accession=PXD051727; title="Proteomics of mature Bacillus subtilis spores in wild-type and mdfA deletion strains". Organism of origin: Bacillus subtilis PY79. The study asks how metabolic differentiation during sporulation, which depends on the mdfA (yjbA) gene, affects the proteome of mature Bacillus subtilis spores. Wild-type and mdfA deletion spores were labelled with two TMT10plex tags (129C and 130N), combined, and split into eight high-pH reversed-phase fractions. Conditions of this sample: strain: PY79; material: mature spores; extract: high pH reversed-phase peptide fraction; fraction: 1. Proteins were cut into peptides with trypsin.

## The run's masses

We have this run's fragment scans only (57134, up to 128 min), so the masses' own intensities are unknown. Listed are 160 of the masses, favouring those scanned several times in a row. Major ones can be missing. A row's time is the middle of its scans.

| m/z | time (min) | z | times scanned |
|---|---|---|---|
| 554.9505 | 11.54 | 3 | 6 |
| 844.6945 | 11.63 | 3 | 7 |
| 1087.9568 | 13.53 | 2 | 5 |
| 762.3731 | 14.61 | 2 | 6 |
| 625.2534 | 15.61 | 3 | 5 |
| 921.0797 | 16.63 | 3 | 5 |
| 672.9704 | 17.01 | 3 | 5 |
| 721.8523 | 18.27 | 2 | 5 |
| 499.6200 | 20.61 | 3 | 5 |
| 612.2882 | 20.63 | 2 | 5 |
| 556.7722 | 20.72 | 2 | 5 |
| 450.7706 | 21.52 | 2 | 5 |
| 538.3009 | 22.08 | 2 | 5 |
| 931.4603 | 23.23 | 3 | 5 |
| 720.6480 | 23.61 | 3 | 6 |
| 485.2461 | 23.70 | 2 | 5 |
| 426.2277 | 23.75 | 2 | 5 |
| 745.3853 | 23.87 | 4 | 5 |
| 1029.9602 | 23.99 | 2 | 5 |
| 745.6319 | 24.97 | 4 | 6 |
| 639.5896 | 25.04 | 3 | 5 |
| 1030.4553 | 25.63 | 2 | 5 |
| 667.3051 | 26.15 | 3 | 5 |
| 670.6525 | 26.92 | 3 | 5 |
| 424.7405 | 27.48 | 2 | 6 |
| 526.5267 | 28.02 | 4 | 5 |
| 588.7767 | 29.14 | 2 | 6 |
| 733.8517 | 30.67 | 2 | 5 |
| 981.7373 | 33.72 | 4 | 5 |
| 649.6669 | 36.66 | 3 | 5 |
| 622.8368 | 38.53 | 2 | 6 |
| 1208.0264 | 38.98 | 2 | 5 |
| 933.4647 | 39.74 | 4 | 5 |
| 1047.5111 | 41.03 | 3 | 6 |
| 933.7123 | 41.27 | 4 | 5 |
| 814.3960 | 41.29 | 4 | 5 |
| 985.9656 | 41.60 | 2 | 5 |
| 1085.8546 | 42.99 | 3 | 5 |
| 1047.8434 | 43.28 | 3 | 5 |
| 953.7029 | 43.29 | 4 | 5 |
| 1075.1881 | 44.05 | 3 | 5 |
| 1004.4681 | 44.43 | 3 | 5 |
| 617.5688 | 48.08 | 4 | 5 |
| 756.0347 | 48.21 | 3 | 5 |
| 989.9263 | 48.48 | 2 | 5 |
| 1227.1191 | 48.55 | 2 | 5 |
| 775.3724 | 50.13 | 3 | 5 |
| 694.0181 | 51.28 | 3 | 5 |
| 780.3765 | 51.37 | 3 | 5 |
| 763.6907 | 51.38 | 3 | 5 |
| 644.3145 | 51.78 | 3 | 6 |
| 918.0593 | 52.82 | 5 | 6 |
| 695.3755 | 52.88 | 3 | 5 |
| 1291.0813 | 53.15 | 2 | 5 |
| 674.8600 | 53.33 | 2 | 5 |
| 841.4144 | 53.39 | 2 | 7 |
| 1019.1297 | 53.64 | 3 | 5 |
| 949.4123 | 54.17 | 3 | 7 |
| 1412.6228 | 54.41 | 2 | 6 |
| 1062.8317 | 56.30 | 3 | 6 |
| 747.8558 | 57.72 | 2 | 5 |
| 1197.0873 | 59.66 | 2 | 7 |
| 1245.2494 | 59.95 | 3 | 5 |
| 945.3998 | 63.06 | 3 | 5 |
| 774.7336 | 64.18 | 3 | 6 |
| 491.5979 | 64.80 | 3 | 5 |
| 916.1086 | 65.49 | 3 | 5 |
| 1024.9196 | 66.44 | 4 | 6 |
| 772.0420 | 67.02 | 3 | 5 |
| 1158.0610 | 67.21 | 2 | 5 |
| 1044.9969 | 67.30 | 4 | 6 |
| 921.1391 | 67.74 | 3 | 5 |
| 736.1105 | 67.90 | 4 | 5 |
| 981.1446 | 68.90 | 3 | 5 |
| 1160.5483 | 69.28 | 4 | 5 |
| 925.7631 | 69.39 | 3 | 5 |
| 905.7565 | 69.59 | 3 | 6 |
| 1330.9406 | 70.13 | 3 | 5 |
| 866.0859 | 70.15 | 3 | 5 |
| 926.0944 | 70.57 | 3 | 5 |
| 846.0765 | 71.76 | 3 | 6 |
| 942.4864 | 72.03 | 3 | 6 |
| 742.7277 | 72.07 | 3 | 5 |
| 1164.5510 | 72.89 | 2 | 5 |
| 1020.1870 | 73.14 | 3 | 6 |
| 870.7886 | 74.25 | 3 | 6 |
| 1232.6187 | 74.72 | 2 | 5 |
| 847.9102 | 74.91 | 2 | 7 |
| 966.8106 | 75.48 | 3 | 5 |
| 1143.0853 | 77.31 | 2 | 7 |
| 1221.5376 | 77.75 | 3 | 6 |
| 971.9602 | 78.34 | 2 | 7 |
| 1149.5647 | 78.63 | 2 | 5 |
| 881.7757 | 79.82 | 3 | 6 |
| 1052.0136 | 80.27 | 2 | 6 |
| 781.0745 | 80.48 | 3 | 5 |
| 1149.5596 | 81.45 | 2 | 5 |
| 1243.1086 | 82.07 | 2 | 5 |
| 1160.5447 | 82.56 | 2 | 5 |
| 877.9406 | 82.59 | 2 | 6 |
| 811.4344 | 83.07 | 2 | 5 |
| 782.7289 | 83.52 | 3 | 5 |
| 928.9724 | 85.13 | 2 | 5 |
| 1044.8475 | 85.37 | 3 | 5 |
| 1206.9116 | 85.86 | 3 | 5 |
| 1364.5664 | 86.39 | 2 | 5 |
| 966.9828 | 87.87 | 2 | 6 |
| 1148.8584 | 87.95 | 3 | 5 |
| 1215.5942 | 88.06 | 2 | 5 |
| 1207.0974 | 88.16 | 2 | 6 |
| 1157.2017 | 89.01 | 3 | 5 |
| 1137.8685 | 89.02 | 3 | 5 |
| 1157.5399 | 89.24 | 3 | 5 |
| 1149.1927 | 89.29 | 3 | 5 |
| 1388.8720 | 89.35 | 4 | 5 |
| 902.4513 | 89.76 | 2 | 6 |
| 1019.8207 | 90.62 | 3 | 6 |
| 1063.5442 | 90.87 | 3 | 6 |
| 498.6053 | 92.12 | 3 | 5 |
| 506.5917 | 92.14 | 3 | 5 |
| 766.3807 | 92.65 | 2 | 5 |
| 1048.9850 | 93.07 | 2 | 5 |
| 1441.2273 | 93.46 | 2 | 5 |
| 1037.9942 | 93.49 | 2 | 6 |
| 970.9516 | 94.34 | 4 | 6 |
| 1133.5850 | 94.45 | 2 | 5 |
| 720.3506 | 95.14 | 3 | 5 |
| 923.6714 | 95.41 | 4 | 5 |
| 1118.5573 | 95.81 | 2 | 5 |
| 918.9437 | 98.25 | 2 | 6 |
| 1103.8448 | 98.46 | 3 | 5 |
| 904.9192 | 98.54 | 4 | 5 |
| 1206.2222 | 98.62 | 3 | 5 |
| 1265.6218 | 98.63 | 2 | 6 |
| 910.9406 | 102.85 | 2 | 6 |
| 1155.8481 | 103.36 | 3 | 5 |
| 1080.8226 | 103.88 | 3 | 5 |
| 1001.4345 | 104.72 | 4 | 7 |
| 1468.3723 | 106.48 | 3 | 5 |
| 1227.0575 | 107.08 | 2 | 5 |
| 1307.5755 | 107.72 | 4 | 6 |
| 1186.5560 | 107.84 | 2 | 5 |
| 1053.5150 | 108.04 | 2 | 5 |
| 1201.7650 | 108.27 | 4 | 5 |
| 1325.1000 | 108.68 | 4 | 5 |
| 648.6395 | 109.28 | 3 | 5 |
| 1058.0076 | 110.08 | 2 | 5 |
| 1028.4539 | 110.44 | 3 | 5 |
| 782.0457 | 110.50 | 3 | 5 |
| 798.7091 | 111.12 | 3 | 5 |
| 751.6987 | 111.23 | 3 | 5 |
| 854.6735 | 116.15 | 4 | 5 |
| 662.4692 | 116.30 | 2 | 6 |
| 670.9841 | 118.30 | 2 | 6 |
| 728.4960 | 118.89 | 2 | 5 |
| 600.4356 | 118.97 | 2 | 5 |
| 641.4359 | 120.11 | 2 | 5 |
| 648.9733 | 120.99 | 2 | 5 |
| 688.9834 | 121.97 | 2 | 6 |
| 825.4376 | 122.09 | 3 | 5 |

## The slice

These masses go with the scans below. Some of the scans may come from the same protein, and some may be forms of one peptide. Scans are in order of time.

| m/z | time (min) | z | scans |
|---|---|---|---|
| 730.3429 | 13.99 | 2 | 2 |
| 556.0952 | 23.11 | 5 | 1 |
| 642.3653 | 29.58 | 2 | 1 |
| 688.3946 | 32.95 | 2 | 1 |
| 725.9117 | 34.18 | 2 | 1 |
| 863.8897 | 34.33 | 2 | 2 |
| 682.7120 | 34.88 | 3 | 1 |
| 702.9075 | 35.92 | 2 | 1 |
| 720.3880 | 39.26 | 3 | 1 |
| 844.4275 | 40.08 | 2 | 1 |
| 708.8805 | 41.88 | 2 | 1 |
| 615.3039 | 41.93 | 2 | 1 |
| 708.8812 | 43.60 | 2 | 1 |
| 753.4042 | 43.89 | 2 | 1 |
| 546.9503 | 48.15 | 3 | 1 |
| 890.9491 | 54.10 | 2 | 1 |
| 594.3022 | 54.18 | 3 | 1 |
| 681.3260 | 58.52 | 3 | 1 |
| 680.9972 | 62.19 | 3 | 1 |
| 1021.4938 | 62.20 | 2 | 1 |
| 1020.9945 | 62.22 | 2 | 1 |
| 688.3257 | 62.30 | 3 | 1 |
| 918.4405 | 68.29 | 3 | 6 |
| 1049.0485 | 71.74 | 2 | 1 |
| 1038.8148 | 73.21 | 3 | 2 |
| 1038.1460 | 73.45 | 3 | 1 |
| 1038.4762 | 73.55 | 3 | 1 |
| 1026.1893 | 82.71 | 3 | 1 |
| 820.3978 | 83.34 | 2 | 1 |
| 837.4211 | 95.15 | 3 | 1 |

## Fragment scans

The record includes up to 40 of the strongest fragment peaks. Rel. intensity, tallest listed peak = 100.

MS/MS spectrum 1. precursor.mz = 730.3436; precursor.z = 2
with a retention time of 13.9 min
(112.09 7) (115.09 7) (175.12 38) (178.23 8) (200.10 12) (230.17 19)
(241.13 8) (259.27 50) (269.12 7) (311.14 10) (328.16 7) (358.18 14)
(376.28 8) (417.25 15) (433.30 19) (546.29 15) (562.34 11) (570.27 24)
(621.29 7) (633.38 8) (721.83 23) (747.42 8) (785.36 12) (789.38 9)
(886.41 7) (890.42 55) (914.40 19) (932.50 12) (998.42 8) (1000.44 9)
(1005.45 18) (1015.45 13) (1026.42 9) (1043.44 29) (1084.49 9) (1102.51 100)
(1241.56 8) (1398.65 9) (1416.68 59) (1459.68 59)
Match: no confident match

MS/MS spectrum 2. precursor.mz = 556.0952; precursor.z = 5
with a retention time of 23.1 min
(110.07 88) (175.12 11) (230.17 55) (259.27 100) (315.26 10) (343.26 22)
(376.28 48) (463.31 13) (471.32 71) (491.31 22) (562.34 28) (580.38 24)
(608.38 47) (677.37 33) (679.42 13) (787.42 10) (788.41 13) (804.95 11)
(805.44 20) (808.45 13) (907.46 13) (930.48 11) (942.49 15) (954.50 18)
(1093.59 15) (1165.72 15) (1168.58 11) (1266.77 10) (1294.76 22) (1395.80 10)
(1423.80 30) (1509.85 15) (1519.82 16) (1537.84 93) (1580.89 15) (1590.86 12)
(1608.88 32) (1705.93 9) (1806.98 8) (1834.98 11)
Match: [+229.1629]-IQHAEK[+229.1629]EENAPEHQDADK[+229.1629]
Conf.: 99%
From: Uncharacterized metalloprotease YhfN (yhfN, P40769)
Interpreted peaks: 376.28 y1, 491.31 y2, 562.34 y3, 677.37 y4, 805.44 y5, 942.49 y6, 1168.58 y8, 343.26 b1, 471.32 b2, 608.38 b3, 679.42 b4, 808.45 b5, 1165.72 b6, 1294.76 b7, 1423.80 b8, 1537.84 b9, 1608.88 b10, 804.95 b10^2, 1705.93 b11, 1834.98 b12, 787.42 y5-H2O, 788.41 y5-NH3, 1590.86 b10-H2O, 315.26 a1, 580.38 a3, 1266.77 a7, 1395.80 a8, 1509.85 a9, 1580.89 a10, 1806.98 a12, 110.07 imm H, 230.17 tag ion

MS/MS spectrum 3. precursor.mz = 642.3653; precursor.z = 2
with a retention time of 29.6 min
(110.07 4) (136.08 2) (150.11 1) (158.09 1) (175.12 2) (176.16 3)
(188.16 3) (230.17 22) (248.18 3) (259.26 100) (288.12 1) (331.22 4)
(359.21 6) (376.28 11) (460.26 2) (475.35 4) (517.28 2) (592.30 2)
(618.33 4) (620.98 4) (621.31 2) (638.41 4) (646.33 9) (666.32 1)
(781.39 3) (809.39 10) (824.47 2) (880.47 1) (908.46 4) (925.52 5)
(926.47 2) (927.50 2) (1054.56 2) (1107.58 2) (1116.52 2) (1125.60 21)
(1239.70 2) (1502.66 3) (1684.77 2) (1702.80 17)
Match: [+229.1629]-ETGEYVK[+229.1629]
Conf.: 99%
From: Uncharacterized phosphatase PhoE (phoE, O07617)
Interpreted peaks: 376.28 y1, 475.35 y2, 638.41 y3, 824.47 y5, 925.52 y6, 359.21 b1, 460.26 b2, 517.28 b3, 646.33 b4, 809.39 b5, 908.46 b6, 331.22 a1, 618.33 a4, 781.39 a5, 880.47 a6, 288.12 int(TGE), 136.08 imm Y, 230.17 tag ion

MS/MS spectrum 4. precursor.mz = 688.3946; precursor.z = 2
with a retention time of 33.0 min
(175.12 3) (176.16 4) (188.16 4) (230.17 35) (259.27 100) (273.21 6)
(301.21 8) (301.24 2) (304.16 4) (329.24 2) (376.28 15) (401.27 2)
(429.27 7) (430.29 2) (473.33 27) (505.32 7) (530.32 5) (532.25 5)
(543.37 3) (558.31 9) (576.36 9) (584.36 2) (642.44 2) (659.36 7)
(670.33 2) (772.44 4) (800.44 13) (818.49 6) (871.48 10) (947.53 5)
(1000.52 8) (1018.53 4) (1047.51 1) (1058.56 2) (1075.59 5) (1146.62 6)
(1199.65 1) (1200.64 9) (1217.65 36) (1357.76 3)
Match: [+229.1629]-AQEELAEK[+229.1629]
Conf.: 99%
From: Nucleoid-associated protein YaaK (yaaK, P24281)
Interpreted peaks: 376.28 y1, 505.32 y2, 576.36 y3, 818.49 y5, 947.53 y6, 1075.59 y7, 301.21 b1, 429.27 b2, 558.31 b3, 800.44 b5, 871.48 b6, 1000.52 b7, 1058.56 y7-NH3, 273.21 a1, 401.27 a2, 530.32 a3, 772.44 a5, 230.17 tag ion

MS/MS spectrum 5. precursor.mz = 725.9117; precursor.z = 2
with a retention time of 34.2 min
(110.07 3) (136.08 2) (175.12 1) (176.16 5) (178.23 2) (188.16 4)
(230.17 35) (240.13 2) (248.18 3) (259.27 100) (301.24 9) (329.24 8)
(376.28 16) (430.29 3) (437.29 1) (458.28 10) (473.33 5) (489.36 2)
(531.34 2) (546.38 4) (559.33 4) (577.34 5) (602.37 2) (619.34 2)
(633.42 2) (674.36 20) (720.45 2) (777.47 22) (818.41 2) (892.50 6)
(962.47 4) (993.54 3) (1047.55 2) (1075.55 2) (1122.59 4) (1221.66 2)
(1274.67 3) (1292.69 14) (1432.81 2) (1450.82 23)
Match: [+229.1629]-MNQSQSGLK[+229.1629]
Conf.: 55%
Also possible: anything else (confidence 45%)
From: Gamma-aminobutyric acid permease (gabP, P46349), if the peptide is right
Interpreted peaks: 376.28 y1, 489.36 y2, 546.38 y3, 633.42 y4, 818.41 b5, 962.47 b7, 1075.55 b8, 1047.55 a8, 1450.82 p, 230.17 tag ion

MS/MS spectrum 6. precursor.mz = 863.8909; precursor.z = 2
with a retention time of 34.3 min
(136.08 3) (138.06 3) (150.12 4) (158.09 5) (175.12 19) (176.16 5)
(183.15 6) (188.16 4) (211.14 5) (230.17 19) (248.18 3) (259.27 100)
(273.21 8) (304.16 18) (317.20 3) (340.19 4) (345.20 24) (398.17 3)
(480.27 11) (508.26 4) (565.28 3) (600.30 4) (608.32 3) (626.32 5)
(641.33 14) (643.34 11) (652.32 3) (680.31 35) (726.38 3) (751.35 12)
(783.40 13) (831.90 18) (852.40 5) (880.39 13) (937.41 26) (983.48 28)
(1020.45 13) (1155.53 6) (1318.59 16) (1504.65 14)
Match: [+229.1629]-DYGDAEGM[+15.9949]PLEER
Conf.: 99%
From: Uncharacterized phosphatase PhoE (phoE, O07617)
Interpreted peaks: 175.12 y1, 304.16 y2, 643.34 y5, 345.20 b1, 508.26 b2, 565.28 b3, 680.31 b4, 751.35 b5, 880.39 b6, 937.41 b7, 158.09 y1-NH3, 626.32 y5-NH3, 726.38 y6-CH4SO, 783.40 y7-CH4SO, 983.48 y9-CH4SO, 1155.53 y11-CH4SO, 1318.59 y12-CH4SO, 1020.45 b8-CH4SO, 317.20 a1, 480.27 a2, 652.32 a4, 852.40 a6, 831.90 p-CH4SO^2, 340.19 int(PLE), 136.08 imm Y, 230.17 tag ion

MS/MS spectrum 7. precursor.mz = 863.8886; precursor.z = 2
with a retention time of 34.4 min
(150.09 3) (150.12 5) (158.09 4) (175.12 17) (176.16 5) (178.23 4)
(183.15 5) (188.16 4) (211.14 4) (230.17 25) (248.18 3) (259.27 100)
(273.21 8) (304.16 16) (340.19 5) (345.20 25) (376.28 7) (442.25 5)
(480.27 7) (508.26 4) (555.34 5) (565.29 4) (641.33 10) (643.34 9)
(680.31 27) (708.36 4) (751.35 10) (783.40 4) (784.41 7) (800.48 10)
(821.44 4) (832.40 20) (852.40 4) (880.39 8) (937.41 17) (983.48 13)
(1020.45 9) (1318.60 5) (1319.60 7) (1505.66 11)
The same precursor as scan 6 and at about the same time. Recurring here: that scan's b3, b4, b5, b6, b7, y1, y2 and y5.
Match: [+229.1629]-DYGDAEGM[+15.9949]PLEER
Conf.: 99%
From: Uncharacterized phosphatase PhoE (phoE, O07617)
Interpreted peaks: 175.12 y1, 304.16 y2, 643.34 y5, 345.20 b1, 508.26 b2, 565.29 b3, 680.31 b4, 751.35 b5, 880.39 b6, 937.41 b7, 158.09 y1-NH3, 783.40 y7-CH4SO, 983.48 y9-CH4SO, 1318.60 y12-CH4SO, 1020.45 b8-CH4SO, 480.27 a2, 852.40 a6, 340.19 int(PLE), 230.17 tag ion, 1319.60 y12-CH4SO 13C

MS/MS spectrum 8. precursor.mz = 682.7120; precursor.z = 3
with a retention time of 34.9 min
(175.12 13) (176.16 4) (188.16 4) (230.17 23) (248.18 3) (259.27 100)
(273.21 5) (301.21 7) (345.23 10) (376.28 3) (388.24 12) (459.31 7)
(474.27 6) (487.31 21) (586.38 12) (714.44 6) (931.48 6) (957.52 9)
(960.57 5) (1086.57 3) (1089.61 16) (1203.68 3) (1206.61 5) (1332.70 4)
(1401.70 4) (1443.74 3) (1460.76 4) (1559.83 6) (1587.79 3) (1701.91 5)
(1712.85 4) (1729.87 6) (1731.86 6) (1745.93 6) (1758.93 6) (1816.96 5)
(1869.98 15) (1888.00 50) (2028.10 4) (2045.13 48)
Match: [+229.1629]-ASVVQQDEK[+229.1629]EEGIR
Conf.: 99%
From: 3-dehydroquinate synthase (aroB, A3F3H1)
Interpreted peaks: 175.12 y1, 345.23 y3, 474.27 y4, 960.57 y6, 1089.61 y7, 1332.70 y9, 1460.76 y10, 1559.83 y11, 1745.93 y13, 301.21 b1, 388.24 b2, 487.31 b3, 586.38 b4, 714.44 b5, 957.52 b7, 1086.57 b8, 1701.91 b11, 1758.93 b12, 1443.74 y10-NH3, 273.21 a1, 459.31 a3, 230.17 tag ion

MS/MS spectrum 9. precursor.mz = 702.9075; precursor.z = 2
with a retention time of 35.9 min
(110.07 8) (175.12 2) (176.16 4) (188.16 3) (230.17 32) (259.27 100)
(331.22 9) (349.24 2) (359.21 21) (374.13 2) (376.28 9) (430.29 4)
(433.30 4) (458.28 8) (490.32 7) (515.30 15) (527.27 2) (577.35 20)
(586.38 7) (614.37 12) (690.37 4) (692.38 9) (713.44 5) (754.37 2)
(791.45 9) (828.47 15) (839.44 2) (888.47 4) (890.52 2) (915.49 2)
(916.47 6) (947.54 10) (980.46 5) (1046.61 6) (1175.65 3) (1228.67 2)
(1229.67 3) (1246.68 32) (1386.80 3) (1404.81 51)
Match: [+229.1629]-EVGVVDSGGK[+229.1629]
Conf.: 99%
From: Protein YloV (yloV, O34751)
Interpreted peaks: 376.28 y1, 433.30 y2, 490.32 y3, 577.35 y4, 692.38 y5, 791.45 y6, 890.52 y7, 947.54 y8, 1046.61 y9, 359.21 b1, 458.28 b2, 515.30 b3, 614.37 b4, 713.44 b5, 828.47 b6, 915.49 b7, 331.22 a1, 430.29 a2, 586.38 a4, 1404.81 p, 230.17 tag ion

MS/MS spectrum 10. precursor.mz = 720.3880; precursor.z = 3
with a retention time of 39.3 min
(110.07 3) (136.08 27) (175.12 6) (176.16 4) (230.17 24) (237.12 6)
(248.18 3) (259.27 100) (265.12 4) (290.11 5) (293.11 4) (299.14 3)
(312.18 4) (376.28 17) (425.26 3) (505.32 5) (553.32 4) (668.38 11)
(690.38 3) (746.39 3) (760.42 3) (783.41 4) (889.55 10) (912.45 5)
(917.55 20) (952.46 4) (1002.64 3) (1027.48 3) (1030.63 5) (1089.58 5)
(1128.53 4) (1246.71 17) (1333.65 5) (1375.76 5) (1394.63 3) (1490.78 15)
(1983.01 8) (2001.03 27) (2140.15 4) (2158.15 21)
Match: [+229.1629]-NK[+229.1629]SELTDEDYEK[+229.1629] with an M+1 precursor
Conf.: 99%
From: Chaperone protein HtpG (htpG, P46208)
Interpreted peaks: 376.28 y1, 505.32 y2, 668.38 y3, 783.41 y4, 912.45 y5, 1027.48 y6, 1128.53 y7, 917.55 b4, 1030.63 b5, 1246.71 b7, 1375.76 b8, 1490.78 b9, 889.55 a4, 1002.64 a5, 2158.15 p, 136.08 imm Y, 230.17 tag ion

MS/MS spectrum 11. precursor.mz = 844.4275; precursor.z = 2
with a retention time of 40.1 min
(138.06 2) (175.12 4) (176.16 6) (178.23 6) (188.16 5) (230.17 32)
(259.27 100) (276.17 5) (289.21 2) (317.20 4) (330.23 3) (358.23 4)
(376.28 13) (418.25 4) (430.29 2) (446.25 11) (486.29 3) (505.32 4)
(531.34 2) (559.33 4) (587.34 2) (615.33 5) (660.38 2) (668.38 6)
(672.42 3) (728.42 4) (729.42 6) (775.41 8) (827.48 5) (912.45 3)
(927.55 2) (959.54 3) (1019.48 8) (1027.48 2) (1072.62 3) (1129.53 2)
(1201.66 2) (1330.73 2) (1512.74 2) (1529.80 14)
Match: [+229.1629]-SELTDEDYEK[+229.1629] with an M+1 precursor
Conf.: 99%
From: Chaperone protein HtpG (htpG, P46208)
Interpreted peaks: 376.28 y1, 505.32 y2, 668.38 y3, 912.45 y5, 1027.48 y6, 317.20 b1, 446.25 b2, 559.33 b3, 660.38 b4, 775.41 b5, 1019.48 b7, 289.21 a1, 418.25 a2, 531.34 a3, 230.17 tag ion

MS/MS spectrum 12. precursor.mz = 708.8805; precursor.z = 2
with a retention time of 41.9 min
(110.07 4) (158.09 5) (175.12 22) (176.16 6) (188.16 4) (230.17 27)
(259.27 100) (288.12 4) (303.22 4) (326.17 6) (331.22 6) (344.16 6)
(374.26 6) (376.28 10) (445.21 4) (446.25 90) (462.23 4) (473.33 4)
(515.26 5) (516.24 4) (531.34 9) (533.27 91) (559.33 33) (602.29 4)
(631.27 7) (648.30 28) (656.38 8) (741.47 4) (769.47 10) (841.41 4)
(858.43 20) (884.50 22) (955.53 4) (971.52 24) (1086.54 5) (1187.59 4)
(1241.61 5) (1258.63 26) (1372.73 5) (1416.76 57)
Match: [+229.1629]-TDIPLN[+0.9840]ATGER
Conf.: 99%
From: Uncharacterized phosphatase PhoE (phoE, O07617)
Interpreted peaks: 175.12 y1, 462.23 y4, 533.27 y5, 648.30 y6, 858.43 y8, 971.52 y9, 1086.54 y10, 331.22 b1, 446.25 b2, 559.33 b3, 656.38 b4, 769.47 b5, 884.50 b6, 955.53 b7, 158.09 y1-NH3, 344.16 y3-NH3, 445.21 y4-NH3, 515.26 y5-H2O, 516.24 y5-NH3, 631.27 y6-NH3, 841.41 y8-NH3, 303.22 a1, 531.34 a3, 741.47 a5, 1416.76 p, 288.12 int(N[+0.9840]AT), 326.17 int(DIP), 230.17 tag ion

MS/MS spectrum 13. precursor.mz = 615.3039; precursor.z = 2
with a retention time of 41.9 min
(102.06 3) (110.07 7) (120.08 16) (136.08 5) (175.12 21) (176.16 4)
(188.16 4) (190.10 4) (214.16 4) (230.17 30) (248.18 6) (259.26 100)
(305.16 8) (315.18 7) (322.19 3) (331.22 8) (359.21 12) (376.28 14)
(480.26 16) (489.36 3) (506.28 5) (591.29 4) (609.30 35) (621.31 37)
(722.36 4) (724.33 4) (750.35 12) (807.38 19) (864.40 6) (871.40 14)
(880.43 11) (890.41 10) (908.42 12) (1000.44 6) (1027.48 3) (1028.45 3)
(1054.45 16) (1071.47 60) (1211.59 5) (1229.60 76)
Match: [+229.1629]-EFDEGTFR
Conf.: 99%
From: Protein YloV (yloV, O34751)
Interpreted peaks: 175.12 y1, 322.19 y2, 480.26 y4, 609.30 y5, 724.33 y6, 871.40 y7, 359.21 b1, 506.28 b2, 621.31 b3, 750.35 b4, 807.38 b5, 908.42 b6, 305.16 y2-NH3, 591.29 y5-H2O, 890.41 b6-H2O, 331.22 a1, 722.36 a4, 880.43 a6, 1229.60 p, 102.06 imm E, 120.08 imm F, 230.17 tag ion

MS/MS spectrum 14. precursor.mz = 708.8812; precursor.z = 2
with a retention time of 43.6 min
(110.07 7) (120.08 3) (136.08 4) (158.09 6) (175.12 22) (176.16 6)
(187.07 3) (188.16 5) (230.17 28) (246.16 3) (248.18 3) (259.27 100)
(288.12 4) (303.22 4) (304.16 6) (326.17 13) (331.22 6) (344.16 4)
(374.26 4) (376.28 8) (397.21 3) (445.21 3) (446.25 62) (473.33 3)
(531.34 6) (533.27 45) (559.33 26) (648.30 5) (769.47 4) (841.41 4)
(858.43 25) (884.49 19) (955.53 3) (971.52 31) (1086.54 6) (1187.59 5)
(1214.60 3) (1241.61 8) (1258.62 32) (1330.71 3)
Same precursor as scan 12, but 2 min later. Shared peaks include that scan's b6, b7, y1, y5, y6, y8, y9 and y10.
Match: [+229.1629]-TDIPLN[+0.9840]ATGER
Conf.: 99%
From: Uncharacterized phosphatase PhoE (phoE, O07617)
Interpreted peaks: 175.12 y1, 304.16 y2, 533.27 y5, 648.30 y6, 858.43 y8, 971.52 y9, 1086.54 y10, 331.22 b1, 446.25 b2, 559.33 b3, 769.47 b5, 884.49 b6, 955.53 b7, 158.09 y1-NH3, 344.16 y3-NH3, 445.21 y4-NH3, 841.41 y8-NH3, 303.22 a1, 531.34 a3, 187.07 int(N[+0.9840]A), 288.12 int(N[+0.9840]AT), 326.17 int(DIP), 397.21 int(PLN[+0.9840]A), 230.17 tag ion

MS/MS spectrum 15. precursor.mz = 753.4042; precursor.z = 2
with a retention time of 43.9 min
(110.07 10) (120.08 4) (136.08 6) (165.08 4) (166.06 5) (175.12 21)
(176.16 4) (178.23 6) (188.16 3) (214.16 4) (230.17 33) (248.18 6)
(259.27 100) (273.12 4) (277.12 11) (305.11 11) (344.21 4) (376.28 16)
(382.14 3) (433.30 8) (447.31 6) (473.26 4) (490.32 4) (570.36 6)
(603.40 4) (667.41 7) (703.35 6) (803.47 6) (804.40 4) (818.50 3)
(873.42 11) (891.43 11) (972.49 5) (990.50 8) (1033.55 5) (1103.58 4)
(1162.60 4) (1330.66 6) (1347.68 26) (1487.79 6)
Match: [+229.1629]-NETETSVLLDR
Conf.: 99%
From: 3-dehydroquinate synthase (aroB, A3F3H1)
Interpreted peaks: 175.12 y1, 803.47 y7, 1033.55 y9, 1162.60 y10, 344.21 b1, 473.26 b2, 703.35 b4, 804.40 b5, 891.43 b6, 990.50 b7, 1103.58 b8, 273.12 y2-NH3, 873.42 b6-H2O, 972.49 b7-H2O, 230.17 tag ion

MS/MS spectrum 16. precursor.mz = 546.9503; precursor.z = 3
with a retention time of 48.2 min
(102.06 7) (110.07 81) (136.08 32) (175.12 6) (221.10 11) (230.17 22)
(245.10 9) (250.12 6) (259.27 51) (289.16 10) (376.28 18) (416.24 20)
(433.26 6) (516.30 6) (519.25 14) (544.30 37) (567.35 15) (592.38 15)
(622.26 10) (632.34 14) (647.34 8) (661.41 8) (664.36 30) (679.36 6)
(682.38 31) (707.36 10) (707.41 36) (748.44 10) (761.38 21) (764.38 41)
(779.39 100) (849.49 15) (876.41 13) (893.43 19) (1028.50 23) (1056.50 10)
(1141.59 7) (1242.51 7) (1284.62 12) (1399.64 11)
Match: [+229.1629]-ADQYGIELTENR with an M+1 precursor
Conf.: 99%
From: Uncharacterized metalloprotease YhfN (yhfN, P40769)
Interpreted peaks: 175.12 y1, 289.16 y2, 519.25 y4, 632.34 y5, 761.38 y6, 416.24 b2, 544.30 b3, 707.36 b4, 764.38 b5, 516.30 a3, 679.36 a4, 102.06 imm E, 136.08 imm Y, 230.17 tag ion

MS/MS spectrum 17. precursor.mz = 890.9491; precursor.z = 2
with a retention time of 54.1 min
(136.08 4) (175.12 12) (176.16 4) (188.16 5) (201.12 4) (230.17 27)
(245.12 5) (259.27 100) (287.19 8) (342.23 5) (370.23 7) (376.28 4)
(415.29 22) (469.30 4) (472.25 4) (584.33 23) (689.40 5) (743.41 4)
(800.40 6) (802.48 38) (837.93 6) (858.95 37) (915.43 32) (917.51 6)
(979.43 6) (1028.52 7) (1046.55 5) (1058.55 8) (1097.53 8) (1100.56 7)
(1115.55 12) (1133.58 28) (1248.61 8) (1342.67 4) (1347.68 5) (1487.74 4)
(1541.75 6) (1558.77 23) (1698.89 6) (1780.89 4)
Match: [+229.1629]-GM[+15.9949]VDSEDLSLNISR
Conf.: 99%
From: Chaperone protein HtpG (htpG, P46208)
Interpreted peaks: 175.12 y1, 689.40 y6, 802.48 y7, 917.51 y8, 1046.55 y9, 1133.58 y10, 1248.61 y11, 1347.68 y12, 287.19 b1, 979.43 b7, 245.12 y2-NH3, 472.25 y4-NH3, 370.23 b2-CH4SO, 469.30 b3-CH4SO, 584.33 b4-CH4SO, 800.40 b6-CH4SO, 915.43 b7-CH4SO, 1028.52 b8-CH4SO, 1342.67 b11-CH4SO, 858.95 p-CH4SO^2, 1780.89 p, 230.17 tag ion

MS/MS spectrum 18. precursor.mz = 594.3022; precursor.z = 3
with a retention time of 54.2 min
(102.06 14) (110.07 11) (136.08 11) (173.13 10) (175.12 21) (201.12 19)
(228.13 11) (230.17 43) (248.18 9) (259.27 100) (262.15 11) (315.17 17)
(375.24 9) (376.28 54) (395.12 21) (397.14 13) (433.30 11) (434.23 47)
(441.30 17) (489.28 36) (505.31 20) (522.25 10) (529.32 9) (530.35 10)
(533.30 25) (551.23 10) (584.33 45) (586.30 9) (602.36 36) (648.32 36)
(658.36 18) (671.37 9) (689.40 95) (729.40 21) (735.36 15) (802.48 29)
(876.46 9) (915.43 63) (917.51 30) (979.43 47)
Same neutral mass as scan 17, in a different charge state and at about the same time. The peaks in common include that scan's b7, y1, y6, y7 and y8.
Match: [+229.1629]-GM[+15.9949]VDSEDLSLNISR
Conf.: 99%
From: Chaperone protein HtpG (htpG, P46208)
Interpreted peaks: 175.12 y1, 262.15 y2, 375.24 y3, 489.28 y4, 602.36 y5, 689.40 y6, 802.48 y7, 917.51 y8, 434.23 b2, 533.30 b3, 648.32 b4, 735.36 b5, 979.43 b7, 584.33 b4-CH4SO, 915.43 b7-CH4SO, 505.31 a3, 173.13 int(LS-CO), 201.12 int(LS), 228.13 int(LN), 315.17 int(SLN), 102.06 imm E, 230.17 tag ion

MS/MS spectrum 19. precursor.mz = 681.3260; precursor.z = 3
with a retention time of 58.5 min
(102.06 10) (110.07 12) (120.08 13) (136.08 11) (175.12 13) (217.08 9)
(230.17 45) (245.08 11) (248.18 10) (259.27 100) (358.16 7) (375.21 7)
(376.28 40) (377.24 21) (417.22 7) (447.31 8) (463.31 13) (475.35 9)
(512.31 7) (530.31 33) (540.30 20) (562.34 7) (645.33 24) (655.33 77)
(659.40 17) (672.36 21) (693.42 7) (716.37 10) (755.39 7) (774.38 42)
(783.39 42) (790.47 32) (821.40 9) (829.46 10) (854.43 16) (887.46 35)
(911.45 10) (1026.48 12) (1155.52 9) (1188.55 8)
Match: [+229.1629]-FYDQAGN[+0.9840]EIEDLQNR
Conf.: 99%
From: Probable metallophosphoesterase YsnB (ysnB, P94559)
Interpreted peaks: 175.12 y1, 417.22 y3, 530.31 y4, 645.33 y5, 774.38 y6, 887.46 y7, 1188.55 y10, 377.24 b1, 540.30 b2, 655.33 b3, 783.39 b4, 854.43 b5, 911.45 b6, 1026.48 b7, 1155.52 b8, 512.31 a2, 755.39 a4, 217.08 int(N[+0.9840]E-CO), 245.08 int(N[+0.9840]E), 358.16 int(N[+0.9840]EI), 102.06 imm E, 120.08 imm F, 136.08 imm Y, 230.17 tag ion

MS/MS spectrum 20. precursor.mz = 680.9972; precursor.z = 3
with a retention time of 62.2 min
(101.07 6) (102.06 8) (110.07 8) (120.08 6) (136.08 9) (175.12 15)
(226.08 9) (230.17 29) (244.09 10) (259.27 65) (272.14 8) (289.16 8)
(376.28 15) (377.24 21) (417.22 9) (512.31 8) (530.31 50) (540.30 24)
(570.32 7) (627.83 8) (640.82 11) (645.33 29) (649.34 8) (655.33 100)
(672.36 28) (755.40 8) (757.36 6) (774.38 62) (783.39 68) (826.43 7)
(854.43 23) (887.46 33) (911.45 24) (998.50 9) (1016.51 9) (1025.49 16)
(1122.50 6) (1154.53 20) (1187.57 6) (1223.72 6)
Relative to scan 19, this peptide measures about 0.99 Da lighter. Shared peaks include that scan's b5, b6, y1, y3, y4, y5, y6 and y7. Moved by the same mass: scan 19's b7 to 1025.49, b8 to 1154.53, y10 to 1187.57.
Match: [+229.1629]-FYDQAGNEIEDLQNR
Conf.: 99%
From: Probable metallophosphoesterase YsnB (ysnB, P94559)
Interpreted peaks: 175.12 y1, 289.16 y2, 417.22 y3, 530.31 y4, 645.33 y5, 774.38 y6, 887.46 y7, 1016.51 y8, 1187.57 y10, 377.24 b1, 540.30 b2, 655.33 b3, 783.39 b4, 854.43 b5, 911.45 b6, 1025.49 b7, 1154.53 b8, 272.14 y2-NH3, 998.50 y8-H2O, 512.31 a2, 755.40 a4, 826.43 a5, 244.09 int(DQ), 101.07 imm Q, 102.06 imm E, 120.08 imm F, 136.08 imm Y, 230.17 tag ion

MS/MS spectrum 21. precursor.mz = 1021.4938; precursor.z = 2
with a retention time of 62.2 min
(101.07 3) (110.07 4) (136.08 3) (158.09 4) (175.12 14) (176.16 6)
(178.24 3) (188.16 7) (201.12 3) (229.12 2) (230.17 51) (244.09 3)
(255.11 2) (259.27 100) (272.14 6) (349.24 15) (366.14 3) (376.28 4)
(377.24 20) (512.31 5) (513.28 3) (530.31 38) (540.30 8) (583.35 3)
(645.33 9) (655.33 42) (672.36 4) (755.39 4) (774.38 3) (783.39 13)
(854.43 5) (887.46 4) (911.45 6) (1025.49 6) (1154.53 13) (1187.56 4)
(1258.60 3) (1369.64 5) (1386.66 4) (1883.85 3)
Match: [+229.1629]-FYDQAGNEIEDLQNR with an M+1 precursor
Conf.: 99%
From: Probable metallophosphoesterase YsnB (ysnB, P94559)
Interpreted peaks: 175.12 y1, 530.31 y4, 645.33 y5, 774.38 y6, 887.46 y7, 1187.56 y10, 1258.60 y11, 1386.66 y12, 377.24 b1, 540.30 b2, 655.33 b3, 783.39 b4, 854.43 b5, 911.45 b6, 1025.49 b7, 1154.53 b8, 158.09 y1-NH3, 272.14 y2-NH3, 513.28 y4-NH3, 1369.64 y12-NH3, 349.24 a1, 512.31 a2, 755.39 a4, 201.12 int(DL-CO), 229.12 int(DL), 244.09 int(DQ), 101.07 imm Q, 136.08 imm Y, 230.17 tag ion

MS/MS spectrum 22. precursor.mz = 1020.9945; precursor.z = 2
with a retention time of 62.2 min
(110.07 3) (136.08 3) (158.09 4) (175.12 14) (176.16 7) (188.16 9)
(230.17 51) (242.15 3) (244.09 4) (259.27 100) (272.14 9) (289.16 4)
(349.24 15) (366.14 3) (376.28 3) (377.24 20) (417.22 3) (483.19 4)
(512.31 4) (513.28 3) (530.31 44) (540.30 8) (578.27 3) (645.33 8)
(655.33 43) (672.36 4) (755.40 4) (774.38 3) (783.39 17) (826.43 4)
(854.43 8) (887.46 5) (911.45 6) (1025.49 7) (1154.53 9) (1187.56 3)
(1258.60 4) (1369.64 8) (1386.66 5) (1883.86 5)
Same neutral mass as scan 20, in a different charge state and at about the same time. The peaks in common include scan 20's y1, y2, y3, y4, y5, y6, y7 and y10.
Match: [+229.1629]-FYDQAGNEIEDLQNR
Conf.: 99%
From: Probable metallophosphoesterase YsnB (ysnB, P94559)
Interpreted peaks: 175.12 y1, 289.16 y2, 417.22 y3, 530.31 y4, 645.33 y5, 774.38 y6, 887.46 y7, 1187.56 y10, 1258.60 y11, 1386.66 y12, 377.24 b1, 540.30 b2, 655.33 b3, 783.39 b4, 854.43 b5, 911.45 b6, 1025.49 b7, 1154.53 b8, 158.09 y1-NH3, 272.14 y2-NH3, 513.28 y4-NH3, 1369.64 y12-NH3, 349.24 a1, 512.31 a2, 755.40 a4, 826.43 a5, 242.15 int(LQ), 244.09 int(DQ), 136.08 imm Y, 230.17 tag ion

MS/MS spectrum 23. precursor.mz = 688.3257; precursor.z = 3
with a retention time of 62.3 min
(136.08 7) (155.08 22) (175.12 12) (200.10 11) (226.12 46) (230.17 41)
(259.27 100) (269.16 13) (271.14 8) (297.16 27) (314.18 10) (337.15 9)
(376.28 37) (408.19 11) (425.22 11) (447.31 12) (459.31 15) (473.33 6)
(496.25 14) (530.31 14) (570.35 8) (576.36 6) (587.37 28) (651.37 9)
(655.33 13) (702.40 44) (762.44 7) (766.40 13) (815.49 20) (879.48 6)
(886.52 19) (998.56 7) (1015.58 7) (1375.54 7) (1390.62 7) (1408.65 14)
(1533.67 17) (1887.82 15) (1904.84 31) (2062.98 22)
Match: no confident match

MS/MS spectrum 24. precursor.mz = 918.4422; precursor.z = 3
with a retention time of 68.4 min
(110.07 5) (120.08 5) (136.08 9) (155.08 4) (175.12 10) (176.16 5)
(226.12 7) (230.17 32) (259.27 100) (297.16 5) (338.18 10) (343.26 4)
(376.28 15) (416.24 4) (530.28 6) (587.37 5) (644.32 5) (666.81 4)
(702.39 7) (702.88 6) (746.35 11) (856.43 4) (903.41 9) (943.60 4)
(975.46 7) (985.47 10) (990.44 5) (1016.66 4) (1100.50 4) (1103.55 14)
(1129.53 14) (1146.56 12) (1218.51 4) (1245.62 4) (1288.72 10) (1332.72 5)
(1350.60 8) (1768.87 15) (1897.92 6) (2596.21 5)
Match: [+229.1629]-IK[+229.1629]ENTEDDSYDEFLEEYR
Conf.: 99%
From: Chaperone protein HtpG (htpG, P46208)
Interpreted peaks: 175.12 y1, 338.18 y2, 856.43 y6, 985.47 y7, 1100.50 y8, 1350.60 y10, 343.26 b1, 943.60 b4, 1288.72 b7, 1768.87 b11, 1897.92 b12, 120.08 imm F, 136.08 imm Y, 230.17 tag ion

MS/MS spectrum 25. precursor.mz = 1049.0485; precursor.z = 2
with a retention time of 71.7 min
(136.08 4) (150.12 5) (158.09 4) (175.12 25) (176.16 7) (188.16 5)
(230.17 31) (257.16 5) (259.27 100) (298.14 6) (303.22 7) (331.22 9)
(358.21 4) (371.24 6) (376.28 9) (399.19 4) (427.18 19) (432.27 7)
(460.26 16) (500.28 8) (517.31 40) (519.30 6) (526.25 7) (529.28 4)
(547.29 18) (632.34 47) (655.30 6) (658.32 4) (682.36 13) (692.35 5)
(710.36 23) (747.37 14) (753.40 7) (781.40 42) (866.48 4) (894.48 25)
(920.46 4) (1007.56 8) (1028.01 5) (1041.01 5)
Match: [+229.1629]-TESYAILTLEN[+0.9840]DAATVR
Conf.: 90%
From: Probable metallophosphoesterase YsnB (ysnB, P94559)
Interpreted peaks: 175.12 y1, 517.31 y5, 632.34 y6, 747.37 y7, 331.22 b1, 460.26 b2, 547.29 b3, 710.36 b4, 781.40 b5, 894.48 b6, 1007.56 b7, 158.09 y1-NH3, 257.16 y2-NH3, 358.21 y3-NH3, 500.28 y5-NH3, 529.28 b3-H2O, 692.35 b4-H2O, 303.22 a1, 432.27 a2, 519.30 a3, 682.36 a4, 753.40 a5, 866.48 a6, 136.08 imm Y, 230.17 tag ion

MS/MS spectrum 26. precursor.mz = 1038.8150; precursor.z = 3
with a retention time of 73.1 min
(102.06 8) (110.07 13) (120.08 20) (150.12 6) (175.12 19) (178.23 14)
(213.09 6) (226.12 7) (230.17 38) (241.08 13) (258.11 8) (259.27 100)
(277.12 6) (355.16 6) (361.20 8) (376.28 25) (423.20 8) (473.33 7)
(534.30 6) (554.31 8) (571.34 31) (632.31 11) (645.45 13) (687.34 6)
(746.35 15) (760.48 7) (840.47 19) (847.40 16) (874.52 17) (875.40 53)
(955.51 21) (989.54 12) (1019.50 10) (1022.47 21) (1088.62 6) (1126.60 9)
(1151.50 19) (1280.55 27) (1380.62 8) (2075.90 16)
Match: [+229.1629]-EGSENEFEEVQEEQTVN[+0.9840]SM[+15.9949]VPIWR with an M+2 precursor
Conf.: 85%
Also possible: anything else (confidence 15%)
From: Chaperone protein HtpG (htpG, P46208)
Interpreted peaks: 175.12 y1, 361.20 y2, 571.34 y4, 1019.50 y8, 632.31 b4, 746.35 b5, 875.40 b6, 1022.47 b7, 1151.50 b8, 1280.55 b9, 554.31 y4-NH3, 840.47 y7-CH4SO, 955.51 y8-CH4SO, 847.40 a6, 102.06 imm E, 120.08 imm F, 230.17 tag ion

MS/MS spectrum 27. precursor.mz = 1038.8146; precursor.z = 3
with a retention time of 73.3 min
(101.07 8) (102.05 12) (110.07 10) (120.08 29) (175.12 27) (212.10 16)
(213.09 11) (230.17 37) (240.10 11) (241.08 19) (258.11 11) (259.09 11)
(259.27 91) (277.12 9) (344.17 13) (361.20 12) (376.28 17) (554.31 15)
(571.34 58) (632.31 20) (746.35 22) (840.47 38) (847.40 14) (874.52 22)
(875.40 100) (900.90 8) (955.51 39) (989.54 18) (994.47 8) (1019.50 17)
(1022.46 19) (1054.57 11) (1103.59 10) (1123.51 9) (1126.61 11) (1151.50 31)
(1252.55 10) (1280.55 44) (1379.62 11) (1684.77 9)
Match: [+229.1629]-EGSENEFEEVQEEQTVN[+0.9840]SM[+15.9949]VPIWR with an M+2 precursor
Conf.: 90%
From: Chaperone protein HtpG (htpG, P46208)
Interpreted peaks: 175.12 y1, 361.20 y2, 571.34 y4, 1019.50 y8, 632.31 b4, 746.35 b5, 875.40 b6, 1022.46 b7, 1151.50 b8, 1280.55 b9, 1379.62 b10, 344.17 y2-NH3, 554.31 y4-NH3, 840.47 y7-CH4SO, 955.51 y8-CH4SO, 1054.57 y9-CH4SO, 847.40 a6, 994.47 a7, 1123.51 a8, 1252.55 a9, 240.10 int(QE-H2O), 241.08 int(EE-H2O), 258.11 int(QE), 259.09 int(EE), 277.12 int(EF), 101.07 imm Q, 102.05 imm E, 120.08 imm F, 230.17 tag ion

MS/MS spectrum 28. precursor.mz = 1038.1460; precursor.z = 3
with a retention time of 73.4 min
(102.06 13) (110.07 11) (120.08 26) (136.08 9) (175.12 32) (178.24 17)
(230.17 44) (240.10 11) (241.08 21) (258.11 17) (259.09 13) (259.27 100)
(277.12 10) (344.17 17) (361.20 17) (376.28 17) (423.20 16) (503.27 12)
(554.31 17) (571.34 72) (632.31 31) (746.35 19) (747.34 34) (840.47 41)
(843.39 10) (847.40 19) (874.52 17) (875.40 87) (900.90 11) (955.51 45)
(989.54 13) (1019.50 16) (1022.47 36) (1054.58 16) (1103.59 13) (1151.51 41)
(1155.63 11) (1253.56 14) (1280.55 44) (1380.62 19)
Match: [+229.1629]-EGSENEFEEVQEEQTVN[+0.9840]SM[+15.9949]VPIWR
Conf.: 40%
Also possible: anything else (confidence 60%)
From: Chaperone protein HtpG (htpG, P46208), if the peptide is right
Interpreted peaks: 175.12 y1, 361.20 y2, 571.34 y4, 1019.50 y8, 503.27 b3, 632.31 b4, 746.35 b5, 875.40 b6, 1022.47 b7, 1151.51 b8, 1280.55 b9, 344.17 y2-NH3, 554.31 y4-NH3, 840.47 y7-CH4SO, 955.51 y8-CH4SO, 1155.63 y10-CH4SO, 847.40 a6, 240.10 int(QE-H2O), 241.08 int(EE-H2O), 258.11 int(QE), 259.09 int(EE), 277.12 int(EF), 102.06 imm E, 120.08 imm F, 230.17 tag ion

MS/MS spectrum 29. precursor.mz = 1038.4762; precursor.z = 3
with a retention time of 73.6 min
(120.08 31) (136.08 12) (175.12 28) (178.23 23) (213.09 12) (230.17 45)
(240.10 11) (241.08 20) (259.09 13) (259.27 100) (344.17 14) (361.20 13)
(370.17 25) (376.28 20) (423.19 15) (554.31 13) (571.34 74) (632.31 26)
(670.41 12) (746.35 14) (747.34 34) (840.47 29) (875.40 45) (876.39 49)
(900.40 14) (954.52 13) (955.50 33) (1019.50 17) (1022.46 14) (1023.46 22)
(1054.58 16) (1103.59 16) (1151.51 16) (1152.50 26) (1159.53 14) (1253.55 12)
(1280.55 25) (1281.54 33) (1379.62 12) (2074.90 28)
Match: [+229.1629]-EGSENEFEEVQEEQTVN[+0.9840]SM[+15.9949]VPIWR with an M+1 precursor
Conf.: 65%
Also possible: [+229.1629]-EGSENEFEEVQ[+0.9840]EEQTVN[+0.9840]SM[+15.9949]VPIWR (confidence 10%); [+229.1629]-EGSENEFEEVQEEQ[+0.9840]TVN[+0.9840]SM[+15.9949]VPIWR (confidence 5%); anything else (confidence 20%)
From: Chaperone protein HtpG (htpG, P46208), if the peptide is right
Interpreted peaks (top candidate): 175.12 y1, 361.20 y2, 571.34 y4, 670.41 y5, 1019.50 y8, 632.31 b4, 746.35 b5, 875.40 b6, 1022.46 b7, 1151.51 b8, 1280.55 b9, 1379.62 b10, 344.17 y2-NH3, 554.31 y4-NH3, 840.47 y7-CH4SO, 955.50 y8-CH4SO, 120.08 imm F, 230.17 tag ion, 1281.54 b9 13C

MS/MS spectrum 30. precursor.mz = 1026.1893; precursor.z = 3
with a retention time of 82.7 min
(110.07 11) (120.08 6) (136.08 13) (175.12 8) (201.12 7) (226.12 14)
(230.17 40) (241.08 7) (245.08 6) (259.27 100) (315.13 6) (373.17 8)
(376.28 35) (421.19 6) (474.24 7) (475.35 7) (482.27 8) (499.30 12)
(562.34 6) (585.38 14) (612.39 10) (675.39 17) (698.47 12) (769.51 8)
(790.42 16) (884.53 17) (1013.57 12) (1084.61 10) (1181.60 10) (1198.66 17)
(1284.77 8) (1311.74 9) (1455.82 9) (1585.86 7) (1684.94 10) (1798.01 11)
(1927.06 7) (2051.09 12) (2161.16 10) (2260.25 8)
Match: [+229.1629]-ILELADEANIPADHVYEVN[+0.9840]M[+15.9949]SEK[+229.1629] with an M+1 precursor
Conf.: 85%
Also possible: anything else (confidence 15%)
From: Uncharacterized metalloprotease YhfN (yhfN, P40769)
Interpreted peaks: 376.28 y1, 585.38 b3, 698.47 b4, 769.51 b5, 884.53 b6, 1013.57 b7, 1084.61 b8, 1198.66 b9, 1311.74 b10, 675.39 y4-CH4SO, 790.42 y5-CH4SO, 1181.60 y8-CH4SO, 315.13 int(EAN), 421.19 int(PADH), 110.07 imm H, 136.08 imm Y, 230.17 tag ion

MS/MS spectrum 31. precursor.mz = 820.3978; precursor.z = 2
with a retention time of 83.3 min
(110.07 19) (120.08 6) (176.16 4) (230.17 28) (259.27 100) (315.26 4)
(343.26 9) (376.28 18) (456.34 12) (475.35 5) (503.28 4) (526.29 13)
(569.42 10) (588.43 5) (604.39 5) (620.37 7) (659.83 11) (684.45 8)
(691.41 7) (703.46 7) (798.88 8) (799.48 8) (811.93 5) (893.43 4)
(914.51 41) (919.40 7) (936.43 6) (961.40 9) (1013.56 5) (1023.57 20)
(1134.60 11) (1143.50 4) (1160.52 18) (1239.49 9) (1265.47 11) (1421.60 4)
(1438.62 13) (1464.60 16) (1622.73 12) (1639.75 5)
Match: [+229.1629]-ILIN[+0.9840]DDHM[+15.9949]FFE
Conf.: 99%
From: 2',3'-cyclic-nucleotide 2'-phosphodiesterase (ymdB, O31775)
Interpreted peaks: 343.26 b1, 456.34 b2, 569.42 b3, 684.45 b4, 799.48 b5, 914.51 b6, 526.29 b7^2, 1134.60 b8-CH4SO, 315.26 a1, 110.07 imm H, 120.08 imm F, 230.17 tag ion

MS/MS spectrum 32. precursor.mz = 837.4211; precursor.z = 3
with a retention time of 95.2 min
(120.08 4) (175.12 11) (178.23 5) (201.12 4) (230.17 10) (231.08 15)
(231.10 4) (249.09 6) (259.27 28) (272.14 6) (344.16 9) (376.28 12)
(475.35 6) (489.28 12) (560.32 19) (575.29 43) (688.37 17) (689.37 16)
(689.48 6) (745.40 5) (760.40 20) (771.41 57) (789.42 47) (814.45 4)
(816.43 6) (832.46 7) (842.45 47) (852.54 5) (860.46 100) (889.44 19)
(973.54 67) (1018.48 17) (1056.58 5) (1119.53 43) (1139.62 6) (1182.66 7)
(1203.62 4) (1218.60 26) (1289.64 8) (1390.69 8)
Match: [+229.1629]-ETDITALM[+15.9949]TAVTEEAEASLNR
Conf.: 99%
From: Protein YloV (yloV, O34751)
Interpreted peaks: 175.12 y1, 489.28 y4, 560.32 y5, 760.40 y7, 889.44 y8, 1018.48 y9, 1119.53 y10, 1218.60 y11, 1289.64 y12, 1390.69 y13, 575.29 b3, 688.37 b4, 789.42 b5, 860.46 b6, 973.54 b7, 272.14 y2-NH3, 771.41 b5-H2O, 842.45 b6-H2O, 1056.58 b8-CH4SO, 1203.62 b9-H2O, 832.46 a6, 201.12 int(VT), 231.08 int(M[+15.9949]T-H2O), 231.10 int(TE), 249.09 int(M[+15.9949]T), 230.17 tag ion

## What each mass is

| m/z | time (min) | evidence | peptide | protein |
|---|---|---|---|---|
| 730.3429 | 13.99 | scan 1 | unknown | - |
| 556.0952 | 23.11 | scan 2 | [+229.1629]-IQHAEK[+229.1629]EENAPEHQDADK[+229.1629] | yhfN |
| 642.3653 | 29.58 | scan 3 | [+229.1629]-ETGEYVK[+229.1629] | phoE |
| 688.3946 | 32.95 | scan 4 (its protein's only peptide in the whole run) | [+229.1629]-AQEELAEK[+229.1629] | yaaK (rests on one peptide) |
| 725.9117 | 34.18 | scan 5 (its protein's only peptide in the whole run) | [+229.1629]-MNQSQSGLK[+229.1629] (uncertain) | gabP, if the peptide is right (rests on one peptide) |
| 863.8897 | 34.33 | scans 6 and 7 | [+229.1629]-DYGDAEGM[+15.9949]PLEER | phoE |
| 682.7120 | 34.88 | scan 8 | [+229.1629]-ASVVQQDEK[+229.1629]EEGIR | aroB |
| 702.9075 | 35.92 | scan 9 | [+229.1629]-EVGVVDSGGK[+229.1629] | yloV |
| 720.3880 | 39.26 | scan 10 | [+229.1629]-NK[+229.1629]SELTDEDYEK[+229.1629] with an M+1 precursor | htpG |
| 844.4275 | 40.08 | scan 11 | [+229.1629]-SELTDEDYEK[+229.1629] with an M+1 precursor | htpG |
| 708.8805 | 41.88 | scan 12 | [+229.1629]-TDIPLN[+0.9840]ATGER | phoE |
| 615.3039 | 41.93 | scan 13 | [+229.1629]-EFDEGTFR | yloV |
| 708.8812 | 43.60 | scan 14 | [+229.1629]-TDIPLN[+0.9840]ATGER | phoE |
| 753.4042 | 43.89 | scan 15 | [+229.1629]-NETETSVLLDR | aroB |
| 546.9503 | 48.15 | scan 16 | [+229.1629]-ADQYGIELTENR with an M+1 precursor | yhfN |
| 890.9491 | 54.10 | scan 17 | [+229.1629]-GM[+15.9949]VDSEDLSLNISR | htpG |
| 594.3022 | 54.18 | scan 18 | [+229.1629]-GM[+15.9949]VDSEDLSLNISR | htpG |
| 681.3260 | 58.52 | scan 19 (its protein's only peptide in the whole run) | [+229.1629]-FYDQAGN[+0.9840]EIEDLQNR | ysnB (rests on one peptide) |
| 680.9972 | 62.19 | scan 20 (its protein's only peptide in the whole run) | [+229.1629]-FYDQAGNEIEDLQNR | ysnB (rests on one peptide) |
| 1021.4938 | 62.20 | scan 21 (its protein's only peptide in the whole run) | [+229.1629]-FYDQAGNEIEDLQNR with an M+1 precursor | ysnB (rests on one peptide) |
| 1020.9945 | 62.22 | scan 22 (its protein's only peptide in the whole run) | [+229.1629]-FYDQAGNEIEDLQNR | ysnB (rests on one peptide) |
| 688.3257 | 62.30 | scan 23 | unknown | - |
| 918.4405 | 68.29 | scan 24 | [+229.1629]-IK[+229.1629]ENTEDDSYDEFLEEYR | htpG |
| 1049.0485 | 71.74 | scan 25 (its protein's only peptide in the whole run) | [+229.1629]-TESYAILTLEN[+0.9840]DAATVR | ysnB (rests on one peptide) |
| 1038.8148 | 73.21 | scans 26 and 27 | [+229.1629]-EGSENEFEEVQEEQTVN[+0.9840]SM[+15.9949]VPIWR with an M+2 precursor | htpG |
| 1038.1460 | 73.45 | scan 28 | [+229.1629]-EGSENEFEEVQEEQTVN[+0.9840]SM[+15.9949]VPIWR (only a guess) | htpG, if the peptide is right |
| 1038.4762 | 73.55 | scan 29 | [+229.1629]-EGSENEFEEVQEEQTVN[+0.9840]SM[+15.9949]VPIWR with an M+1 precursor (uncertain) | htpG, if the peptide is right |
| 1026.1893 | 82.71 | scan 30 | [+229.1629]-ILELADEANIPADHVYEVN[+0.9840]M[+15.9949]SEK[+229.1629] with an M+1 precursor | yhfN |
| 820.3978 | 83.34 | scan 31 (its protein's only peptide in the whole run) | [+229.1629]-ILIN[+0.9840]DDHM[+15.9949]FFE | ymdB (rests on one peptide) |
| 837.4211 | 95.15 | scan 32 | [+229.1629]-ETDITALM[+15.9949]TAVTEEAEASLNR | yloV |

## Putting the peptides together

- Scans 2, 16 and 30: 3 peptides of Uncharacterized metalloprotease YhfN (yhfN, P40769). These scans cover residues 217-239, 360-371 and 409-426 of its 426 residues.
- Scans 3, 6, 7, 12 and 14: 3 peptides of Uncharacterized phosphatase PhoE (phoE, O07617). These scans cover residues 24-34, 38-44 and 84-96 of its 193 residues.
- Scans 8 and 15: 2 peptides of 3-dehydroquinate synthase (aroB, A3F3H1). These scans cover residues 226-239 and 306-316 of its 362 residues.
- Scans 9, 13 and 32: 3 peptides of Protein YloV (yloV, O34751). These scans cover residues 151-171, 181-190 and 256-263 of its 553 residues.
- Scans 10, 11, 17, 18, 24, 26 and 27: 5 peptides of Chaperone protein HtpG (htpG, P46208). These scans cover residues 173-190, 217-240, 242-253 and 328-341 of its 626 residues. Scans 28 and 29 may belong here too.
- Scans 19, 20, 21, 22 and 25: 2 peptides of Probable metallophosphoesterase YsnB (ysnB, P94559). These scans cover residues 135-166 of its 169 residues.